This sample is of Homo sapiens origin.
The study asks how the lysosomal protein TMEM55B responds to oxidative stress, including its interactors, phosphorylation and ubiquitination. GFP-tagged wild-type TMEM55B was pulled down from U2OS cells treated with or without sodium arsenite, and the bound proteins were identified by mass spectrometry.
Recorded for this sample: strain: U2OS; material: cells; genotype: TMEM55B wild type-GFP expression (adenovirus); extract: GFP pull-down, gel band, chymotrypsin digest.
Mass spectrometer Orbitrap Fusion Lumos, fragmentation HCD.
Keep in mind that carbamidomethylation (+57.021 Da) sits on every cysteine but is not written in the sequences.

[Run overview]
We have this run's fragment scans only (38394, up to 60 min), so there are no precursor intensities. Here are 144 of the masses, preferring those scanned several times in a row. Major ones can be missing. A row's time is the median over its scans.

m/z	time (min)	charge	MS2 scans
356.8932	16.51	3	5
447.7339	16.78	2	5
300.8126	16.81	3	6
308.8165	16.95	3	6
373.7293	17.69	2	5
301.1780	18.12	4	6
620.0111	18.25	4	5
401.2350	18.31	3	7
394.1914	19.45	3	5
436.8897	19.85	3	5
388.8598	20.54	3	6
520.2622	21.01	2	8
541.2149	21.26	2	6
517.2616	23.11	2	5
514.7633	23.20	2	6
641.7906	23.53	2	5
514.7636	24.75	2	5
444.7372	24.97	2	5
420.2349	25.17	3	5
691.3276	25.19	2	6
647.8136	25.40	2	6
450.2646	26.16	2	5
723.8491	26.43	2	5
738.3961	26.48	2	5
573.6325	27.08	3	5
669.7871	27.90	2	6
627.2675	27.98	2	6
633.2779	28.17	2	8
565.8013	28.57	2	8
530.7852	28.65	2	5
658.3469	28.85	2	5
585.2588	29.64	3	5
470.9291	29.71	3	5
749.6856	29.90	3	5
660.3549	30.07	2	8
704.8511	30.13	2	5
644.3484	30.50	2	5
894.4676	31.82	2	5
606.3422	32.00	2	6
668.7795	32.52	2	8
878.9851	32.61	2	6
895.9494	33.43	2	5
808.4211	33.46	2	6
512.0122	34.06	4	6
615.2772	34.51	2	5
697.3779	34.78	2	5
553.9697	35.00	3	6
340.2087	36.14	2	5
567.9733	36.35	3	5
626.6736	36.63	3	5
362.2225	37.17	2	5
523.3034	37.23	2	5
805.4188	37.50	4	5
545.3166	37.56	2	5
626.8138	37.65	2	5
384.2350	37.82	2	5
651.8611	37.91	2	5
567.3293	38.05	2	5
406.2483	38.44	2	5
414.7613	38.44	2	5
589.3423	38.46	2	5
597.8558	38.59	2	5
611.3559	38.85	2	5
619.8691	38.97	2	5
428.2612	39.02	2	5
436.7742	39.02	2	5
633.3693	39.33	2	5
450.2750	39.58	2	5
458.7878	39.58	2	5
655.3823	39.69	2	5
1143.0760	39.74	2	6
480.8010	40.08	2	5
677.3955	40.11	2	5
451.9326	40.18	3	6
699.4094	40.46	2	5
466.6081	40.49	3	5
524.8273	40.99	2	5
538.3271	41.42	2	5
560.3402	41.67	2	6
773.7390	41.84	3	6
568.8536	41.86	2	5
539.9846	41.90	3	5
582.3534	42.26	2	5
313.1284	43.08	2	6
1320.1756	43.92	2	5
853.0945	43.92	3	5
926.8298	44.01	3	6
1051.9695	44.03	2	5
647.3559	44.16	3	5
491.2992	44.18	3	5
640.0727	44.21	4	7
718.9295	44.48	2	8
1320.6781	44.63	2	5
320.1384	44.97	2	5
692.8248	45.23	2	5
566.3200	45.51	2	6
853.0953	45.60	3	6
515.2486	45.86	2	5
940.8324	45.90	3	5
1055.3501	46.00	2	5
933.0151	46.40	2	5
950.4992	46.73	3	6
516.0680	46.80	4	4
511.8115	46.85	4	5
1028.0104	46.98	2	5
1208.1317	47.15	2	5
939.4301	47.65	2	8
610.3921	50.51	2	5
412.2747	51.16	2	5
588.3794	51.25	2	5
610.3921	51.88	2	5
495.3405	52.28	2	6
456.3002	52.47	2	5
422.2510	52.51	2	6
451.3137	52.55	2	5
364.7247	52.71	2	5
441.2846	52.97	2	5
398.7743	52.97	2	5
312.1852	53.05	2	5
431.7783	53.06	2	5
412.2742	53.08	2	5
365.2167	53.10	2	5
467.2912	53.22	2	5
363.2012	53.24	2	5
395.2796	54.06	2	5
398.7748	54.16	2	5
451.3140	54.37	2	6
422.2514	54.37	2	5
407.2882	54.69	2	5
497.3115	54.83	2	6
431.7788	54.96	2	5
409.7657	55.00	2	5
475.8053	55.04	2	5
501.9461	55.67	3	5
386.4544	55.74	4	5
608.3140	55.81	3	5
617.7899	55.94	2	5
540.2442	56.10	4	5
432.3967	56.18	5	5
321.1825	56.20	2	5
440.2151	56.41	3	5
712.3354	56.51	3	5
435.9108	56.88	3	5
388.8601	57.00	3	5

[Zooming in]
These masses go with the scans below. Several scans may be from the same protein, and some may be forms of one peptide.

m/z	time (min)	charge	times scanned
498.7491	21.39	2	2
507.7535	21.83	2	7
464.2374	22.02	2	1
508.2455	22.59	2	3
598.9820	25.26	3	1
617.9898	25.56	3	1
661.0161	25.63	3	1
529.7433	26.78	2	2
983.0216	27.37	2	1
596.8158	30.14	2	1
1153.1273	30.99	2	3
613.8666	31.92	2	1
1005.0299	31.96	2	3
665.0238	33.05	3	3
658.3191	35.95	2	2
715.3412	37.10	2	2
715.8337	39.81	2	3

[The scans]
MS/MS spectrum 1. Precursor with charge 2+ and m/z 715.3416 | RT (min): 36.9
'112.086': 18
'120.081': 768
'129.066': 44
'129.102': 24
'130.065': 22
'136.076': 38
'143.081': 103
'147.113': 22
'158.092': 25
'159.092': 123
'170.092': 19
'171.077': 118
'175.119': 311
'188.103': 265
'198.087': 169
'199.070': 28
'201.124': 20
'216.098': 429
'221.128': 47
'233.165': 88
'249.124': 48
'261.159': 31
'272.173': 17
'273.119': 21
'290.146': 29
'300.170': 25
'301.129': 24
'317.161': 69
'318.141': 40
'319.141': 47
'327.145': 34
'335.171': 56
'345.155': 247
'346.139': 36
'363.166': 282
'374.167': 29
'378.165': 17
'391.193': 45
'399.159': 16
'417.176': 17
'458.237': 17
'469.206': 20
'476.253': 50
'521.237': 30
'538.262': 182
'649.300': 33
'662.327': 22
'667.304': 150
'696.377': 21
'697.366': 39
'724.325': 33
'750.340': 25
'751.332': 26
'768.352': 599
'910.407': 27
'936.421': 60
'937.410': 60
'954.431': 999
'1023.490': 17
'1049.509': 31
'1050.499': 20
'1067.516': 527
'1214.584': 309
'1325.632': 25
Peak annotations: 175.119 [y1 +R]; 290.146 [y2 +D]; 391.193 [y3 +T]; 538.262 [y4 +F]; 667.304 [y5 +E]; 768.352 [y6 +T]; 954.431 [y7 +W]; 1067.516 [y8 +L]; 1214.584 [y9 +F]; 216.098 [b2 +NT]; 363.166 [b3 +F]; 476.253 [b4 +L]; 662.327 [b5 +W]; 158.092 [y1-NH3]; 273.119 [y2-NH3]; 374.167 [y3-NH3]; 521.237 [y4-NH3]; 649.300 [y5-H2O]; 750.340 [y6-H2O]; 751.332 [y6-NH3]; 936.421 [y7-H2O]; 937.410 [y7-NH3]; 469.206 [y7-NH3++]; 1049.509 [y8-H2O]; 198.087 [b2-H2O]; 199.070 [b2-NH3]; 345.155 [b3-H2O]; 346.139 [b3-NH3]; 458.237 [b4-H2O]; 188.103 [a2]; 335.171 [a3]; 221.128 [int. TF-CO]; 233.165 [int. FL-CO]; 249.124 [int. TF]; 261.159 [int. FL]; 272.173 [int. LW-CO]; 300.170 [int. LW]; 378.165 [int. TEF]; 417.176 [int. WTE]; 112.086 [imm(R-NH3)]; 120.081 [imm(F)]; 159.092 [imm(W)]
Sequence: NTFLWTEFTDR
Estimated confidence: 99%
Protein: Type 1 phosphatidylinositol 4,5-bisphosphate 4-phosphatase (PIP4P1, Q86T03)

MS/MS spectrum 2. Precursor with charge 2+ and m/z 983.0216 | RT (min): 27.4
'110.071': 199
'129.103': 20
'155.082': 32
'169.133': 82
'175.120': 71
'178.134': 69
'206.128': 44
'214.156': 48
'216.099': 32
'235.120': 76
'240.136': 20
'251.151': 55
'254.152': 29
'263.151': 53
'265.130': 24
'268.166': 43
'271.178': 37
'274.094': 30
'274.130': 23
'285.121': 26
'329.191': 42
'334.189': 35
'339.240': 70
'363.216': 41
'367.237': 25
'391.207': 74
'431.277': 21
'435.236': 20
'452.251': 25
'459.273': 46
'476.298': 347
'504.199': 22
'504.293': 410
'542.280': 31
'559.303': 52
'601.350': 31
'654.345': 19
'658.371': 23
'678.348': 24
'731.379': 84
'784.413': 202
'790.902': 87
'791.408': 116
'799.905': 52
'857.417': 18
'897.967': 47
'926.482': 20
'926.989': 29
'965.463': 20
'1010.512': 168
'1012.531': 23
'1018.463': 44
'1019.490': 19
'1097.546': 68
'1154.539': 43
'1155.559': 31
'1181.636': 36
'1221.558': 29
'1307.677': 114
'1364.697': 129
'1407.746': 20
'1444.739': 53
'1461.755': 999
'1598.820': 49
Peak annotations: 175.120 [y1 +R]; 559.303 [y5]; 784.413 [y7 +PQ]; 1010.512 [y9 +PE]; 1097.546 [y10 +S]; 1307.677 [y12 +PL]; 654.345 [y12++]; 1364.697 [y13 +G]; 1461.755 [y14 +P]; 731.379 [y14++]; 1598.820 [y15 +H]; 799.905 [y15++]; 897.967 [y17++ +PV]; 926.482 [y18++ +G]; 268.166 [b3 +LGP]; 367.237 [b4 +V]; 504.293 [b5 +H]; 601.350 [b6 +P]; 658.371 [b7 +G]; 1181.636 [b12]; 542.280 [y5-NH3]; 1444.739 [y14-NH3]; 790.902 [y15-H2O++]; 791.408 [y15-NH3++]; 339.240 [a4]; 476.298 [a5]; 155.082 [int. GP]; 235.120 [int. HP]; 254.152 [int. GPV]; 334.189 [int. PVH]; 391.207 [int. GPVH]; 452.251 [int. PGPLS]; 110.071 [imm(H)]; 926.989 [y18++ M+1]
Sequence: LGPVHPGPLSPEPQPMGVR
Estimated confidence: 99%
Protein: Type 1 phosphatidylinositol 4,5-bisphosphate 4-phosphatase (PIP4P1, Q86T03)

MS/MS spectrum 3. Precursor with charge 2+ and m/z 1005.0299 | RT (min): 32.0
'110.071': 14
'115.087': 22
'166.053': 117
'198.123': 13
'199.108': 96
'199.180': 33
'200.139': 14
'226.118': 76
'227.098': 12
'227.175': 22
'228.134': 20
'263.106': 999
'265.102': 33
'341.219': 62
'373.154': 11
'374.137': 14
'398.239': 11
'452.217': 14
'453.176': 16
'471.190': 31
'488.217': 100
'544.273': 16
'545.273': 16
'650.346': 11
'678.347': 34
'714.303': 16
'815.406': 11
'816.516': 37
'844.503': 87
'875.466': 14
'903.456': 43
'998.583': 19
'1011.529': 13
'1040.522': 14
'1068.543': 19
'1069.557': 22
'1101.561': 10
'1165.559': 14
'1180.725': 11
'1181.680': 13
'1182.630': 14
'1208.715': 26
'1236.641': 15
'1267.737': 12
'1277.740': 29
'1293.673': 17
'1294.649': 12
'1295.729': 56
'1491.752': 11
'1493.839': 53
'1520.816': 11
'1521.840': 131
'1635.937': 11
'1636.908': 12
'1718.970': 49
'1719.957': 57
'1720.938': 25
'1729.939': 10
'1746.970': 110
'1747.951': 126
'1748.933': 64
Peak annotations: 166.053 [y1 +M(ox)]; 263.106 [y2 +P]; 488.217 [y4 +PQ]; 1165.559 [y11]; 227.175 [b2 +II]; 341.219 [b3 +N]; 844.503 [b8]; 998.583 [b10 +PG]; 1208.715 [b12 +PL]; 1521.840 [b15 +SPE]; 199.108 [y2-CH4SO]; 373.154 [y3-H2O]; 374.137 [y3-NH3]; 471.190 [y4-NH3]; 1101.561 [y11-CH4SO]; 1491.752 [y15-CH4SO]; 1277.740 [b13-H2O]; 1729.939 [b17-NH3]; 199.180 [a2]; 1180.725 [a12]; 1493.839 [a15]; 198.123 [int. PQ-CO]; 200.139 [int. IN-CO]; 226.118 [int. PQ]; 228.134 [int. IN]; 398.239 [int. INLG]; 452.217 [int. PEPQ]; 110.071 [imm(H)]
Sequence: IINLGPVHPGPLSPEPQPM(ox)
Estimated confidence: 99%
Protein: Type 1 phosphatidylinositol 4,5-bisphosphate 4-phosphatase (PIP4P1, Q86T03)

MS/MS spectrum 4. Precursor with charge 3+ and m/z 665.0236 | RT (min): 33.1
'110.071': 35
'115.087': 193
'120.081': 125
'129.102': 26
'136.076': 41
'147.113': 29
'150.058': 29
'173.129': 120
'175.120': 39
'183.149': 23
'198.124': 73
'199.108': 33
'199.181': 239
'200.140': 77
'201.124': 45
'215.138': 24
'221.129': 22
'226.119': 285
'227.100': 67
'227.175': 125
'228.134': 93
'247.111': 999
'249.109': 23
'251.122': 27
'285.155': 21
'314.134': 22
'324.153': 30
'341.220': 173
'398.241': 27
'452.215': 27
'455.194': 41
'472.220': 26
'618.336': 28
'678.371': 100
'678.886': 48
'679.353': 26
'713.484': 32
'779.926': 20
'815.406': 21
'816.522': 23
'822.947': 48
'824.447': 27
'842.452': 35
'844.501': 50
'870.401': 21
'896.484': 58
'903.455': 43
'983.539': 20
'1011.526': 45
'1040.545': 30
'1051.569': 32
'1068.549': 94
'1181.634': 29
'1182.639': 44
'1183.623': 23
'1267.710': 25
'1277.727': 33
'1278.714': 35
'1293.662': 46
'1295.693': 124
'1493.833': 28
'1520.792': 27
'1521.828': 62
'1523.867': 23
Against scan 3, the neutral mass is about 16.00 Da lighter. The peaks in common include that scan's b2, b3, b8 and b15. Shifted by that mass: scan 3's y1 to 150.058, y2 to 247.111, y4 to 472.220.
Peak annotations: 150.058 [y1 +M]; 247.111 [y2 +P]; 472.220 [y4 +PQ]; 227.175 [b2 +II]; 341.220 [b3 +N]; 844.501 [b8]; 1521.828 [b15]; 455.194 [y4-NH3]; 1277.727 [b13-H2O]; 1278.714 [b13-NH3]; 199.181 [a2]; 173.129 [int. LS-CO]; 198.124 [int. PQ-CO]; 200.140 [int. IN-CO]; 201.124 [int. LS]; 226.119 [int. PQ]; 228.134 [int. IN]; 285.155 [int. NLG]; 314.134 [int. SPE]; 324.153 [int. PEP]; 398.241 [int. INLG]; 452.215 [int. PEPQ]; 110.071 [imm(H)]
Sequence: IINLGPVHPGPLSPEPQPM
Estimated confidence: 90%
Protein: Type 1 phosphatidylinositol 4,5-bisphosphate 4-phosphatase (PIP4P1, Q86T03)

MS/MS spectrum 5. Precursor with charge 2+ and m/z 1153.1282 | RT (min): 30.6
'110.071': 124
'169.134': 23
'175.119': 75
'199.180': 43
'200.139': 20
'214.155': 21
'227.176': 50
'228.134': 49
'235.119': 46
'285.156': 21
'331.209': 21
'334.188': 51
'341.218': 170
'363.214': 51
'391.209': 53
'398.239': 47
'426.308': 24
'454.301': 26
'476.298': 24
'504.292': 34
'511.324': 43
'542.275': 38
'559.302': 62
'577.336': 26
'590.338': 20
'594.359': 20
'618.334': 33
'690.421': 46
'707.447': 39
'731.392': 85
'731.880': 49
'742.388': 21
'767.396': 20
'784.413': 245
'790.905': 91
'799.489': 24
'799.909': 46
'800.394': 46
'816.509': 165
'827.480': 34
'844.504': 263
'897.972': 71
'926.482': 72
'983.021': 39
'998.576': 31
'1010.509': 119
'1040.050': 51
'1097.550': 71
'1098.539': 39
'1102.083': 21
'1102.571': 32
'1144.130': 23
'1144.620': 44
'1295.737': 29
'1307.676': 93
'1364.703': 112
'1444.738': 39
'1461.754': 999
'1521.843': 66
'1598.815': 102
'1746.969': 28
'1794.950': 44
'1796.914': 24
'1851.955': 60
Compared with scan 4, the neutral mass is about 312.19 Da heavier. The peaks in common include scan 4's b2, b3, b8 and b15. Shifted by that mass: scan 4's y2 to 559.302 (y5 here), y4 to 784.413 (y7 here).
Peak annotations: 175.119 [y1 +R]; 331.209 [y3 +GV]; 559.302 [y5 +PM]; 784.413 [y7 +PQ]; 1010.509 [y9 +PE]; 1097.550 [y10 +S]; 1307.676 [y12 +PL]; 1364.703 [y13 +G]; 1461.754 [y14 +P]; 1598.815 [y15 +H]; 799.909 [y15++]; 1794.950 [y17 +PV]; 897.972 [y17++]; 1851.955 [y18 +G]; 926.482 [y18++]; 983.021 [y19++ +L]; 1040.050 [y20++ +N]; 227.176 [b2 +II]; 341.218 [b3 +N]; 454.301 [b4 +L]; 511.324 [b5 +G]; 707.447 [b7 +PV]; 844.504 [b8 +H]; 998.576 [b10 +PG]; 1295.737 [b13 +PLS]; 1521.843 [b15 +PE]; 1746.969 [b17 +PQ]; 542.275 [y5-NH3]; 1444.738 [y14-NH3]; 790.905 [y15-H2O++]; 690.421 [b7-NH3]; 827.480 [b8-NH3]; 199.180 [a2]; 426.308 [a4]; 816.509 [a8]; 1144.130 [prec-H2O++]; 1144.620 [prec-NH3++]; 200.139 [int. IN-CO]; 228.134 [int. IN]; 235.119 [int. HP]; 285.156 [int. NLG]; 334.188 [int. PVH]; 391.209 [int. GPVH]; 398.239 [int. INLG]; 110.071 [imm(H)]
Sequence: IINLGPVHPGPLSPEPQPMGVR
Estimated confidence: 99%
Protein: Type 1 phosphatidylinositol 4,5-bisphosphate 4-phosphatase (PIP4P1, Q86T03)

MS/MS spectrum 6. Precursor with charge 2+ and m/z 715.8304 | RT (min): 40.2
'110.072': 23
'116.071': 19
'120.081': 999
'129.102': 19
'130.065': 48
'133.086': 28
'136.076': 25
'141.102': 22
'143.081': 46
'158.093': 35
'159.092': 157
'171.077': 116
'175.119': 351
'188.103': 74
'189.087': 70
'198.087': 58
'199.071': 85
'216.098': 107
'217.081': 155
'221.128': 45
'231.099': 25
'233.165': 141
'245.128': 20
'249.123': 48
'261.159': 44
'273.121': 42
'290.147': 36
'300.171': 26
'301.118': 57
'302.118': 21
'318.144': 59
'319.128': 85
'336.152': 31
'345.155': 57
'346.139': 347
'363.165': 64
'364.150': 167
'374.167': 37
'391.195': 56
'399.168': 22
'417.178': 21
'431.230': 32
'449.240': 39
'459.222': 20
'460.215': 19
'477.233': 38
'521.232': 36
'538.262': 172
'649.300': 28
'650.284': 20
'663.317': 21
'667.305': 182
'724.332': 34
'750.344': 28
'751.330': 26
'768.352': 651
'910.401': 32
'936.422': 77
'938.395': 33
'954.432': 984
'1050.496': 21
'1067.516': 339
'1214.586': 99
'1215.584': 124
Relative to scan 1, the neutral mass is about 0.98 Da heavier. The peaks in common include scan 1's y2, y3, y4, y5, y6, y7, y8 and y9. Shifted by that mass: that scan's b2 to 217.081, b3 to 364.150, b4 to 477.233, b5 to 663.317.
Peak annotations: 175.119 [y1 +R]; 290.147 [y2 +D]; 391.195 [y3 +T]; 538.262 [y4 +F]; 667.305 [y5 +E]; 768.352 [y6 +T]; 954.432 [y7 +W]; 1067.516 [y8 +L]; 1214.586 [y9 +F]; 217.081 [b2 +N(deam)T]; 364.150 [b3 +F]; 477.233 [b4 +L]; 663.317 [b5 +W]; 158.093 [y1-NH3]; 273.121 [y2-NH3]; 374.167 [y3-NH3]; 521.232 [y4-NH3]; 649.300 [y5-H2O]; 650.284 [y5-NH3]; 750.344 [y6-H2O]; 751.330 [y6-NH3]; 936.422 [y7-H2O]; 1050.496 [y8-NH3]; 199.071 [b2-H2O]; 346.139 [b3-H2O]; 459.222 [b4-H2O]; 189.087 [a2]; 336.152 [a3]; 449.240 [a4]; 221.128 [int. TF-CO]; 231.099 [int. TE]; 233.165 [int. FL-CO]; 249.123 [int. TF]; 261.159 [int. FL]; 300.171 [int. LW]; 399.168 [int. WTE-H2O]; 417.178 [int. WTE]; 120.081 [imm(F)]; 159.092 [imm(W)]; 1215.584 [y9 M+1]
Sequence: N(deam)TFLWTEFTDR
Estimated confidence: 95%
Protein: Type 1 phosphatidylinositol 4,5-bisphosphate 4-phosphatase (PIP4P1, Q86T03)

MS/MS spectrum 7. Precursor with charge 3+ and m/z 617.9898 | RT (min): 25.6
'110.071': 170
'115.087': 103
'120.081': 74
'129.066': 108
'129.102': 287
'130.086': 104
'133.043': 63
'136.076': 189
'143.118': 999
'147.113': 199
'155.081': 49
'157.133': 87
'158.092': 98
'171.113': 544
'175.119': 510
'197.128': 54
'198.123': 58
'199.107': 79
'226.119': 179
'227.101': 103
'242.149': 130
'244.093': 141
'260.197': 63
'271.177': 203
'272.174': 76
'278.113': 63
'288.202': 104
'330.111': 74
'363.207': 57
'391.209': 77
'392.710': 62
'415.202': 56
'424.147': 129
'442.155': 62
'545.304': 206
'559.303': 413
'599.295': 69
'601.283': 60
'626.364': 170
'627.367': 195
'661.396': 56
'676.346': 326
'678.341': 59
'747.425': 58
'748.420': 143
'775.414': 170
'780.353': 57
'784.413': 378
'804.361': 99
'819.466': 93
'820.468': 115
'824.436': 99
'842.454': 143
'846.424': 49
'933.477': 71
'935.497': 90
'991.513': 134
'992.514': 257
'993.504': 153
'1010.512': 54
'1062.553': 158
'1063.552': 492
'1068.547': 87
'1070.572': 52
Compared with scan 2, this peptide measures about 113.08 Da lighter. The peaks in common include that scan's y1, y5, y7 and y9. Shifted by that mass: that scan's b3 to 155.081 (b2 here), b5 to 391.209 (b4 here), b12 to 1068.547 (b11 here).
Peak annotations: 175.119 [y1 +R]; 559.303 [y5]; 784.413 [y7 +PQ]; 392.710 [y7++]; 1010.512 [y9 +PE]; 155.081 [b2 +GP]; 391.209 [b4 +VH]; 842.454 [b9]; 1068.547 [b11 +PE]; 158.092 [y1-NH3]; 824.436 [b9-H2O]; 110.071 [imm(H)]
Sequence: GPVHPGPLSPEPQPMGVR
Estimated confidence: 90%
Protein: Type 1 phosphatidylinositol 4,5-bisphosphate 4-phosphatase (PIP4P1, Q86T03)

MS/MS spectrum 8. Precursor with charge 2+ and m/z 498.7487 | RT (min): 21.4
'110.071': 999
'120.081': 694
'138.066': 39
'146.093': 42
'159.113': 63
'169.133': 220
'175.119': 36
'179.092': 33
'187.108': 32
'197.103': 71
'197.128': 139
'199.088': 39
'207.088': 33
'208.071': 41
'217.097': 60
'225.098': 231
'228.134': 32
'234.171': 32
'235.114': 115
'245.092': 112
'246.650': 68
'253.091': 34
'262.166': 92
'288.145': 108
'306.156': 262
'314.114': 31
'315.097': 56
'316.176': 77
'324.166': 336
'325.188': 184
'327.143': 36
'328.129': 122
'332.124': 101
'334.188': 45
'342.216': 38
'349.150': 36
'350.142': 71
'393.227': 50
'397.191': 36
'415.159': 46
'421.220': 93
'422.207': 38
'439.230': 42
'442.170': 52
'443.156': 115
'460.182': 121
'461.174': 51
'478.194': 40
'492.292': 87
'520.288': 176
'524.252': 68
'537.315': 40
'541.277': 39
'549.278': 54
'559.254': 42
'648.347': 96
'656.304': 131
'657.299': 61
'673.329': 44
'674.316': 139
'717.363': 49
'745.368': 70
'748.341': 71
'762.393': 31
Peak annotations: 349.150 [y3 +NFS(-h2o)]; 673.329 [y6 +PVQ]; 187.108 [b2 +VS]; 324.166 [b3 +H]; 421.220 [b4 +P]; 520.288 [b5 +V]; 648.347 [b6 +Q]; 762.393 [b7 +N]; 217.097 [y2-H2O]; 332.124 [y3-NH3]; 460.182 [y4-NH3]; 559.254 [y5-NH3]; 656.304 [y6-NH3]; 306.156 [b3-H2O]; 745.368 [b7-NH3]; 159.113 [a2]; 393.227 [a4]; 492.292 [a5]; 169.133 [int. PV-CO]; 197.103 [int. SH-CO]; 197.128 [int. PV]; 207.088 [int. SH-H2O]; 225.098 [int. SH]; 228.134 [int. VQ]; 325.188 [int. PVQ]; 334.188 [int. HPV]; 439.230 [int. PVQN]; 110.071 [imm(H)]; 120.081 [imm(F)]
Sequence: VSHPVQNFS(-h2o)
Estimated confidence: 90%
Protein: Type 1 phosphatidylinositol 4,5-bisphosphate 4-phosphatase (PIP4P1, Q86T03)

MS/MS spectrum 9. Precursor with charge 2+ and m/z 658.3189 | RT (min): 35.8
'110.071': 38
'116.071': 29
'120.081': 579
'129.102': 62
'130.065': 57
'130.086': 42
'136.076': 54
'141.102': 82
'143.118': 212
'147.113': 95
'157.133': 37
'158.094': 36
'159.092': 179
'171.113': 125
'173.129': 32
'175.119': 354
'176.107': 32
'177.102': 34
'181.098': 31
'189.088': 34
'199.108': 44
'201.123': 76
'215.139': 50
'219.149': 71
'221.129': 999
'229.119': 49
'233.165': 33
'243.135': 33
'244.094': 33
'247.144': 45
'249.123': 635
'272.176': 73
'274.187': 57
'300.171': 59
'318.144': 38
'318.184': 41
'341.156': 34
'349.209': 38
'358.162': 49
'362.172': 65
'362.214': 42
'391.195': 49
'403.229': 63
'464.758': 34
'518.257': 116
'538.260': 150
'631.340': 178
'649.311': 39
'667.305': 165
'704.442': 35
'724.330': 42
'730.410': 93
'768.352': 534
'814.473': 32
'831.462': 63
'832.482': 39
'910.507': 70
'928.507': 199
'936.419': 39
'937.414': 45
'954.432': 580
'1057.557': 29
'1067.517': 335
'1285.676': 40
Compared with scan 1, this peptide measures about 114.05 Da lighter. The peaks in common include that scan's y1, y3, y4, y5, y6, y7 and y8. Shifted by that mass: scan 1's b3 to 249.123 (b2 here).
Peak annotations: 175.119 [y1 +R]; 391.195 [y3 +TD]; 538.260 [y4 +F]; 667.305 [y5 +E]; 768.352 [y6 +T]; 954.432 [y7 +W]; 1067.517 [y8 +L]; 249.123 [b2 +TF]; 158.094 [y1-NH3]; 936.419 [y7-H2O]; 937.414 [y7-NH3]; 221.129 [a2]; 649.311 [prec-H2O++]; 272.176 [int. LW-CO]; 300.171 [int. LW]; 120.081 [imm(F)]; 159.092 [imm(W)]
Sequence: TFLWTEFTDR
Estimated confidence: 99%
Protein: Type 1 phosphatidylinositol 4,5-bisphosphate 4-phosphatase (PIP4P1, Q86T03)

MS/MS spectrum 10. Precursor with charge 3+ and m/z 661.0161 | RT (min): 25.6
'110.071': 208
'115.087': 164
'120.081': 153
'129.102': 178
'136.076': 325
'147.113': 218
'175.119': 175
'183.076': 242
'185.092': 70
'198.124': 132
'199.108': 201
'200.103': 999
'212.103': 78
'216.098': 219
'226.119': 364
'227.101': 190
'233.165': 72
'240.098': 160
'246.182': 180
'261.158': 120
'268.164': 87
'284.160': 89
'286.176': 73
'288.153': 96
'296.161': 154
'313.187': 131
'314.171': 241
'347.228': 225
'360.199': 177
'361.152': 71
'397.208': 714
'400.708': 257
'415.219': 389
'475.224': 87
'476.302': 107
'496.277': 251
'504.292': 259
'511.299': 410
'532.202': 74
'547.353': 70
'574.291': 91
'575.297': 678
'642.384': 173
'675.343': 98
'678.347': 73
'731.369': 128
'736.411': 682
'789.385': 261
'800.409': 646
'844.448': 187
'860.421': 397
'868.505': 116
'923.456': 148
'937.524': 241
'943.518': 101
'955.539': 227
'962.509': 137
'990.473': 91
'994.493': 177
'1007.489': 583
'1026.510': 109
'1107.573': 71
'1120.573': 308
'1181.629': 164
Relative to scan 2, the neutral mass is about 16.00 Da heavier. Shared peaks include that scan's b3, b5, b12 and y1. Shifted by that mass: that scan's y5 to 575.297, y7 to 800.409, y9 to 1026.510.
Peak annotations: 175.119 [y1 +R]; 575.297 [y5]; 288.153 [y5++]; 800.409 [y7 +PQ]; 400.708 [y7++]; 1026.510 [y9 +PE]; 268.164 [b3 +LGP]; 504.292 [b5 +VH]; 868.505 [b9]; 955.539 [b10 +S]; 1181.629 [b12 +PE]; 511.299 [y5-CH4SO]; 736.411 [y7-CH4SO]; 962.509 [y9-CH4SO]; 937.524 [b10-H2O]; 476.302 [a5]; 110.071 [imm(H)]
Sequence: LGPVHPGPLSPEPQPM(ox)GVR
Estimated confidence: 90%
Protein: Type 1 phosphatidylinositol 4,5-bisphosphate 4-phosphatase (PIP4P1, Q86T03)

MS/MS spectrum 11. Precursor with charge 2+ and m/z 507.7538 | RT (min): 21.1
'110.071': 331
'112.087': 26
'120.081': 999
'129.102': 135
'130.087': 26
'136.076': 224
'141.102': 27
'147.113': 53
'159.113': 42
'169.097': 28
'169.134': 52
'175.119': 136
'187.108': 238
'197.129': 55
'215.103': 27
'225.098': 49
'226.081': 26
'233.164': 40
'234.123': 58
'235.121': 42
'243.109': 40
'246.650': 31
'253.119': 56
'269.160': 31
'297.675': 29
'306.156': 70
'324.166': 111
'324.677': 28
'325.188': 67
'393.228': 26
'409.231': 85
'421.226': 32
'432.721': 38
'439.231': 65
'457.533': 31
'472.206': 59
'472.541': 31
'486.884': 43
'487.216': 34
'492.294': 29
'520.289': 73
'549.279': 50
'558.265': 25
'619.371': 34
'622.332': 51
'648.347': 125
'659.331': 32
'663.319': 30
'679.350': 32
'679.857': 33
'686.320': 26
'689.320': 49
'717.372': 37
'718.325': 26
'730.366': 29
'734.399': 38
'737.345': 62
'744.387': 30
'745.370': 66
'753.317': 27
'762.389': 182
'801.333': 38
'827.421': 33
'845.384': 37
Against scan 8, the neutral mass is about 18.01 Da heavier. The peaks in common include scan 8's b2, b3, b4, b5, b6 and b7.
Peak annotations: 253.119 [y2 +FS]; 187.108 [b2 +VS]; 324.166 [b3 +H]; 421.226 [b4 +P]; 520.289 [b5 +V]; 648.347 [b6 +Q]; 324.677 [b6++]; 762.389 [b7 +N]; 169.097 [b2-H2O]; 306.156 [b3-H2O]; 744.387 [b7-H2O]; 745.370 [b7-NH3]; 159.113 [a2]; 393.228 [a4]; 492.294 [a5]; 734.399 [a7]; 169.134 [int. PV-CO]; 197.129 [int. PV]; 225.098 [int. SH]; 235.121 [int. HP]; 243.109 [int. QN]; 325.188 [int. PVQ]; 439.231 [int. PVQN]; 110.071 [imm(H)]; 120.081 [imm(F)]
Sequence: VSHPVQNFS
Estimated confidence: 99%
Protein: Type 1 phosphatidylinositol 4,5-bisphosphate 4-phosphatase (PIP4P1, Q86T03)

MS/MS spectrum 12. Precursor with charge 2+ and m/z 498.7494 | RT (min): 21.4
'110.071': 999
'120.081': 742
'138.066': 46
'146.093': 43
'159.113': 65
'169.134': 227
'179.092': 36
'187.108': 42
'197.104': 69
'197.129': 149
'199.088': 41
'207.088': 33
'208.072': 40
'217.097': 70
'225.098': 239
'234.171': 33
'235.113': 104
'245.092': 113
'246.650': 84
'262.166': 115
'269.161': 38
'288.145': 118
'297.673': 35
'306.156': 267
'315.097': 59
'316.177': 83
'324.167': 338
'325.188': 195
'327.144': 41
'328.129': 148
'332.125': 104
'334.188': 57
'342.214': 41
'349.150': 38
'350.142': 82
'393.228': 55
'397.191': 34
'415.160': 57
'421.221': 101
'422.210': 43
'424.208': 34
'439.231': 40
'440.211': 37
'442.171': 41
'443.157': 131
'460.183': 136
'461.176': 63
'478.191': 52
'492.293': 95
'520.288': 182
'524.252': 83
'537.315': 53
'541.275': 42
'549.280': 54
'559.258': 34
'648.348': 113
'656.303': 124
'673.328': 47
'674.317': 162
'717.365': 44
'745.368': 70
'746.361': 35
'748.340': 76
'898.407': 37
Same precursor as scan 8 and at about the same time. Shared peaks include scan 8's b2, b3, b4, b5, b6, y3 and y6.
Peak annotations: 349.150 [y3 +NFS(-h2o)]; 673.328 [y6 +PVQ]; 187.108 [b2 +VS]; 324.167 [b3 +H]; 421.221 [b4 +P]; 520.288 [b5 +V]; 648.348 [b6 +Q]; 217.097 [y2-H2O]; 332.125 [y3-NH3]; 460.183 [y4-NH3]; 656.303 [y6-NH3]; 440.211 [y8-H2O++]; 306.156 [b3-H2O]; 745.368 [b7-NH3]; 159.113 [a2]; 393.228 [a4]; 492.293 [a5]; 169.134 [int. PV-CO]; 197.104 [int. SH-CO]; 197.129 [int. PV]; 207.088 [int. SH-H2O]; 225.098 [int. SH]; 325.188 [int. PVQ]; 334.188 [int. HPV]; 439.231 [int. PVQN]; 110.071 [imm(H)]; 120.081 [imm(F)]
Sequence: VSHPVQNFS(-h2o)
Estimated confidence: 90%
Protein: Type 1 phosphatidylinositol 4,5-bisphosphate 4-phosphatase (PIP4P1, Q86T03)

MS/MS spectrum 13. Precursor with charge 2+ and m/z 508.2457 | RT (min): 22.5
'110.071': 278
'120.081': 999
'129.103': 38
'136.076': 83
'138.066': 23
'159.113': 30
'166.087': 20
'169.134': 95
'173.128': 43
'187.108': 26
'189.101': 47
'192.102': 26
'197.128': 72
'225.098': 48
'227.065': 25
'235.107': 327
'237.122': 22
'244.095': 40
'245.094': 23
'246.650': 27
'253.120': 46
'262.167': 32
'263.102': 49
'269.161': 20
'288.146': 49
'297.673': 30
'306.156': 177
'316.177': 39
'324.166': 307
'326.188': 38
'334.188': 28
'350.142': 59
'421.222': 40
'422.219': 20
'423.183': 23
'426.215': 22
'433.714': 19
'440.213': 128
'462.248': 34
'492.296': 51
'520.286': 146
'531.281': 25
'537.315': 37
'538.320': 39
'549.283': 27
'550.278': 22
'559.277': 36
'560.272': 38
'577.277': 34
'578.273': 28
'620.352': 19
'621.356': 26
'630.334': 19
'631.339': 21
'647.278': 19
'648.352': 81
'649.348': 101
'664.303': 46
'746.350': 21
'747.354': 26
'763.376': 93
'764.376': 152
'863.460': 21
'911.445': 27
Against scan 11, this peptide measures about 0.98 Da heavier. Shared peaks include that scan's b2, b3, b4, b5, b6 and y2. Shifted by that mass: scan 11's b7 to 763.376.
Peak annotations: 253.120 [y2 +FS]; 187.108 [b2 +VS]; 324.166 [b3 +H]; 421.222 [b4 +P]; 520.286 [b5 +V]; 648.352 [b6 +Q]; 763.376 [b7 +N(deam)]; 235.107 [y2-H2O]; 306.156 [b3-H2O]; 630.334 [b6-H2O]; 746.350 [b7-NH3]; 159.113 [a2]; 492.296 [a5]; 620.352 [a6]; 169.134 [int. PV-CO]; 197.128 [int. PV]; 225.098 [int. SH]; 244.095 [int. QN(deam)]; 263.102 [int. N(deam)F]; 334.188 [int. HPV]; 440.213 [int. PVQN(deam)]; 462.248 [int. HPVQ]; 110.071 [imm(H)]; 120.081 [imm(F)]
Sequence: VSHPVQN(deam)FS
Estimated confidence: 99%
Protein: Type 1 phosphatidylinositol 4,5-bisphosphate 4-phosphatase (PIP4P1, Q86T03)

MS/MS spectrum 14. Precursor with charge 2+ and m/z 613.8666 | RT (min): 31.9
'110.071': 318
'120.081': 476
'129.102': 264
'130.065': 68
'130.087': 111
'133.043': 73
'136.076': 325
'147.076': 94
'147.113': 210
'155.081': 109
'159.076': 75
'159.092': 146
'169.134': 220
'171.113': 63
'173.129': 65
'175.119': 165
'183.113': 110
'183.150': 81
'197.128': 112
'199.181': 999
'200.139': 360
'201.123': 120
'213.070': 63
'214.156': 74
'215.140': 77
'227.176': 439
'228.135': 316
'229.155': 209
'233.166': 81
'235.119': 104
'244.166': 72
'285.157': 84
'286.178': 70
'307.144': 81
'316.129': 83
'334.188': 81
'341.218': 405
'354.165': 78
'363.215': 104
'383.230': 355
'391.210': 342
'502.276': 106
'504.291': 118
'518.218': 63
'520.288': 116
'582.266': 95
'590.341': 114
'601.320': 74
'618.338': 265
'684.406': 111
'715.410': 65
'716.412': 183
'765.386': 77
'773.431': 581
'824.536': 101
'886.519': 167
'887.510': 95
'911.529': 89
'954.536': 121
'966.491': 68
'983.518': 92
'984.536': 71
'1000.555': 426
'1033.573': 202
Compared with scan 5, the neutral mass is about 1078.52 Da lighter. Recurring here: that scan's b2 and b3. Shifted by that mass: that scan's y12 to 229.155 (y2 here), y13 to 286.178 (y3 here), y14 to 383.230 (y4 here), y15 to 520.288 (y5 here), y17 to 716.412 (y7 here).
Peak annotations: 229.155 [y2 +PL]; 286.178 [y3 +G]; 383.230 [y4 +P]; 520.288 [y5 +H]; 716.412 [y7 +PV]; 773.431 [y8 +G]; 886.519 [y9 +L]; 1000.555 [y10 +N]; 227.176 [b2 +II]; 341.218 [b3 +N]; 199.181 [a2]; 285.157 [int. NLG]; 334.188 [int. PVH]; 391.210 [int. GPVH]; 110.071 [imm(H)]
Sequence: IINLGPVHPGPL
Estimated confidence: 99%
Protein: Type 1 phosphatidylinositol 4,5-bisphosphate 4-phosphatase (PIP4P1, Q86T03)

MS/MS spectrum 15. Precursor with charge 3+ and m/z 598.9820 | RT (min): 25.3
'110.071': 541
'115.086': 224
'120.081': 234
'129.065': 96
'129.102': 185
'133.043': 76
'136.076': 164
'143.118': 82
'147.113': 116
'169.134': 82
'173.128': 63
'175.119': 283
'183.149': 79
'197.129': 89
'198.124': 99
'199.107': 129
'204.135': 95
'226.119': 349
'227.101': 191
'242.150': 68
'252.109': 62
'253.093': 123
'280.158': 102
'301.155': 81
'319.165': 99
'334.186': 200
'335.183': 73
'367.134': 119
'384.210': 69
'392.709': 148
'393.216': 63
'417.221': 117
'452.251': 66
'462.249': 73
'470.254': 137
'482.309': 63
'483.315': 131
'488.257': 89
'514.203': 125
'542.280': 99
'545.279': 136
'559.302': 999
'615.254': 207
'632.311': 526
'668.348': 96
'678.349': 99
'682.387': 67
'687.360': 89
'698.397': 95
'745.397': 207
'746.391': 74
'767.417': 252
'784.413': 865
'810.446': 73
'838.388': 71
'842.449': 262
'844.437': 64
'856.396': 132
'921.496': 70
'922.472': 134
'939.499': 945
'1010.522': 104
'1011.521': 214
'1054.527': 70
Against scan 7, this peptide measures about 57.02 Da lighter. The peaks in common include scan 7's y1, y5, y7, y7++ and y9. Moved by the same mass: scan 7's b4 to 334.186 (b3 here), b11 to 1011.521 (b10 here).
Peak annotations: 175.119 [y1 +R]; 462.249 [y4 +MGV]; 559.302 [y5 +P]; 280.158 [y5++]; 687.360 [y6 +Q]; 784.413 [y7 +P]; 392.709 [y7++]; 1010.522 [y9 +PE]; 197.129 [b2 +PV]; 334.186 [b3 +H]; 488.257 [b5 +PG]; 698.397 [b7 +PL]; 393.216 [b8++ +S]; 1011.521 [b10 +PE]; 542.280 [y5-NH3]; 470.254 [b5-H2O]; 767.417 [b8-H2O]; 384.210 [b8-H2O++]; 169.134 [a2]; 198.124 [int. PQ-CO]; 199.107 [int. PE-CO]; 226.119 [int. PQ]; 227.101 [int. PE]; 452.251 [int. PGPLS]; 110.071 [imm(H)]
Sequence: PVHPGPLSPEPQPMGVR
Estimated confidence: 99%
Protein: Type 1 phosphatidylinositol 4,5-bisphosphate 4-phosphatase (PIP4P1, Q86T03)

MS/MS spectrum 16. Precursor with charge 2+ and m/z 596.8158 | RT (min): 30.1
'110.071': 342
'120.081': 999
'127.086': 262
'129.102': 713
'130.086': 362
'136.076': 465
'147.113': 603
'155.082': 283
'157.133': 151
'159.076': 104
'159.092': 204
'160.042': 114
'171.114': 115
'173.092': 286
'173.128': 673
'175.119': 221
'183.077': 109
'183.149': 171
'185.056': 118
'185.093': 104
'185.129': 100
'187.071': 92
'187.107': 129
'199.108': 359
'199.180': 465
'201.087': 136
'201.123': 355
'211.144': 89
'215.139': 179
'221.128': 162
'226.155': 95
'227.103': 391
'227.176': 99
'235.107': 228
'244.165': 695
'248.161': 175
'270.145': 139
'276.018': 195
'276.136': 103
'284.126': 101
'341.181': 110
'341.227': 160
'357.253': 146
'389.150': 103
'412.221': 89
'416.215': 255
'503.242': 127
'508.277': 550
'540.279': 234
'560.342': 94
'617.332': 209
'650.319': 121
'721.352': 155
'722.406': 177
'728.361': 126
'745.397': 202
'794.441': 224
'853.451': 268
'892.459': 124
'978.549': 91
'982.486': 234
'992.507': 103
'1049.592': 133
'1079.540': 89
Peak annotations: 147.113 [y1 +K]; 416.215 [y4 +PDG]; 503.242 [y5 +S]; 650.319 [y6 +F]; 721.352 [y7 +A]; 992.507 [y10 +SAL]; 201.123 [b2 +SL]; 129.102 [y1-H2O]; 130.086 [y1-NH3]; 187.107 [y2-NH3]; 270.145 [b3-H2O]; 341.181 [b4-H2O]; 173.128 [a2]; 120.081 [imm(F)]
Sequence: SLSALAFSPDGK
Estimated confidence: 98%
Protein: WD repeat-containing protein 62 (WDR62, O43379)
Probable second peptide in the scan: EATFQMELPK (2+), giving 201.087 [b2]; 244.165 [y2]; 357.253 [y3]; 617.332 [y5]; 745.397 [y6]; 892.459 [y7]

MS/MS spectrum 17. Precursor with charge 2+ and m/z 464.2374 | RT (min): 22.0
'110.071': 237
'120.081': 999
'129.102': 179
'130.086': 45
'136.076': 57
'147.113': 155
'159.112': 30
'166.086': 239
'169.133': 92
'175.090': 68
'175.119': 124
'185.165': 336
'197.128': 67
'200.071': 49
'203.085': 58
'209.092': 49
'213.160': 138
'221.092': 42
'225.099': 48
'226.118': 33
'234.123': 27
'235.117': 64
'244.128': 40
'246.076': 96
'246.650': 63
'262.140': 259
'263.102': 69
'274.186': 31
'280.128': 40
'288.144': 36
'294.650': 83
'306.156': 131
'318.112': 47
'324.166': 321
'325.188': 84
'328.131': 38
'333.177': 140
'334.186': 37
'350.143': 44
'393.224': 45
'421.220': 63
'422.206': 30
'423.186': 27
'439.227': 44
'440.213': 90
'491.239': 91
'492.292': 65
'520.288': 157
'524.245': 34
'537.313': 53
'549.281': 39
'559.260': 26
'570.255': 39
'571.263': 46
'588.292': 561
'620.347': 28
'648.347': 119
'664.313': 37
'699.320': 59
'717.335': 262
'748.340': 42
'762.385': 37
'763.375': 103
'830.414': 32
Against scan 11, this peptide measures about 87.03 Da lighter. Shared peaks include that scan's b3, b4, b5, b6 and b7. Shifted by that mass: scan 11's y2 to 166.086 (y1 here).
Peak annotations: 166.086 [y1 +F]; 280.128 [y2 +N]; 324.166 [b3 +VSH]; 421.220 [b4 +P]; 520.288 [b5 +V]; 648.347 [b6 +Q]; 762.385 [b7 +N]; 263.102 [y2-NH3]; 306.156 [b3-H2O]; 159.112 [a2]; 393.224 [a4]; 492.292 [a5]; 620.347 [a6]; 325.188 [int. PVQ]; 334.186 [int. HPV]; 439.227 [int. PVQN]; 110.071 [imm(H)]; 120.081 [imm(F)]
Sequence: VSHPVQNF
Estimated confidence: 95%
Protein: Type 1 phosphatidylinositol 4,5-bisphosphate 4-phosphatase (PIP4P1, Q86T03)

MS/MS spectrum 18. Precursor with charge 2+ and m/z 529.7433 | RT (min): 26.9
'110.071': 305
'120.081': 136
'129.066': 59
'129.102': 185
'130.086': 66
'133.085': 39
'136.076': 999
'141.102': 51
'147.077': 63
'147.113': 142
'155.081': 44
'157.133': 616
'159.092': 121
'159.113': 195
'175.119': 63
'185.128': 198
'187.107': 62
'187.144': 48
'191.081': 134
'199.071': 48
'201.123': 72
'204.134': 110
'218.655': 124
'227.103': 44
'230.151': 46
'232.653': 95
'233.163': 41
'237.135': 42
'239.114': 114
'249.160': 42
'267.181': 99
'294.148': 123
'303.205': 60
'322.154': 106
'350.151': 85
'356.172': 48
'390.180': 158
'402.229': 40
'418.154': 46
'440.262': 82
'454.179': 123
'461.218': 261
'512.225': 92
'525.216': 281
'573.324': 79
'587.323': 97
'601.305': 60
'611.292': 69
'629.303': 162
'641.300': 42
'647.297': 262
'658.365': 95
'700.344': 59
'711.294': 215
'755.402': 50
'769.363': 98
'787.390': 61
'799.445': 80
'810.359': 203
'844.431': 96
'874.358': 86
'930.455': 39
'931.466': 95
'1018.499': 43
Peak annotations: 147.113 [y1 +K]; 294.148 [y2 +M(ox)]; 454.179 [y3 +C]; 525.216 [y4 +A]; 711.294 [y5 +W]; 874.358 [y6 +Y]; 185.128 [b2 +AL]; 129.102 [y1-H2O]; 130.086 [y1-NH3]; 230.151 [y2-CH4SO]; 390.180 [y3-CH4SO]; 461.218 [y4-CH4SO]; 647.297 [y5-CH4SO]; 810.359 [y6-CH4SO]; 157.133 [a2]; 418.154 [int. WAC]; 136.076 [imm(Y)]; 159.092 [imm(W)]
Sequence: ALYWACM(ox)K
Estimated confidence: 99%
Protein: Type 1 phosphatidylinositol 4,5-bisphosphate 4-phosphatase (PIP4P1, Q86T03)

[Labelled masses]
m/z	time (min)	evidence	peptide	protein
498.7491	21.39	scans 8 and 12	VSHPVQNFS(-h2o)	PIP4P1
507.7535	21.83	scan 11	VSHPVQNFS	PIP4P1
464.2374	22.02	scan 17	VSHPVQNF	PIP4P1
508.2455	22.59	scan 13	VSHPVQN(deam)FS	PIP4P1
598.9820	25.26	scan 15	PVHPGPLSPEPQPMGVR	PIP4P1
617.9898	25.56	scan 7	GPVHPGPLSPEPQPMGVR	PIP4P1
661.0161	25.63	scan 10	LGPVHPGPLSPEPQPM(ox)GVR	PIP4P1
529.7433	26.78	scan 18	ALYWACM(ox)K	PIP4P1
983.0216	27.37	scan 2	LGPVHPGPLSPEPQPMGVR	PIP4P1
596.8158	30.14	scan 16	SLSALAFSPDGK	WDR62
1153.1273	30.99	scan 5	IINLGPVHPGPLSPEPQPMGVR	PIP4P1
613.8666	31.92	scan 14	IINLGPVHPGPL	PIP4P1
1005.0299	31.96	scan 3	IINLGPVHPGPLSPEPQPM(ox)	PIP4P1
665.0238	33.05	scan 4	IINLGPVHPGPLSPEPQPM	PIP4P1
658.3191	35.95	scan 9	TFLWTEFTDR	PIP4P1
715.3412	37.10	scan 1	NTFLWTEFTDR	PIP4P1
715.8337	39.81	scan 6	N(deam)TFLWTEFTDR	PIP4P1

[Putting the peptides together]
- Scans 1, 2, 3, 4, 5, 6, 7, 8, 9, 10, 11, 12, 13, 14, 15, 17 and 18: 11 peptides of Type 1 phosphatidylinositol 4,5-bisphosphate 4-phosphatase (PIP4P1, Q86T03). These scans cover residues 150-171, 179-189 and 261-277 of its 277 residues.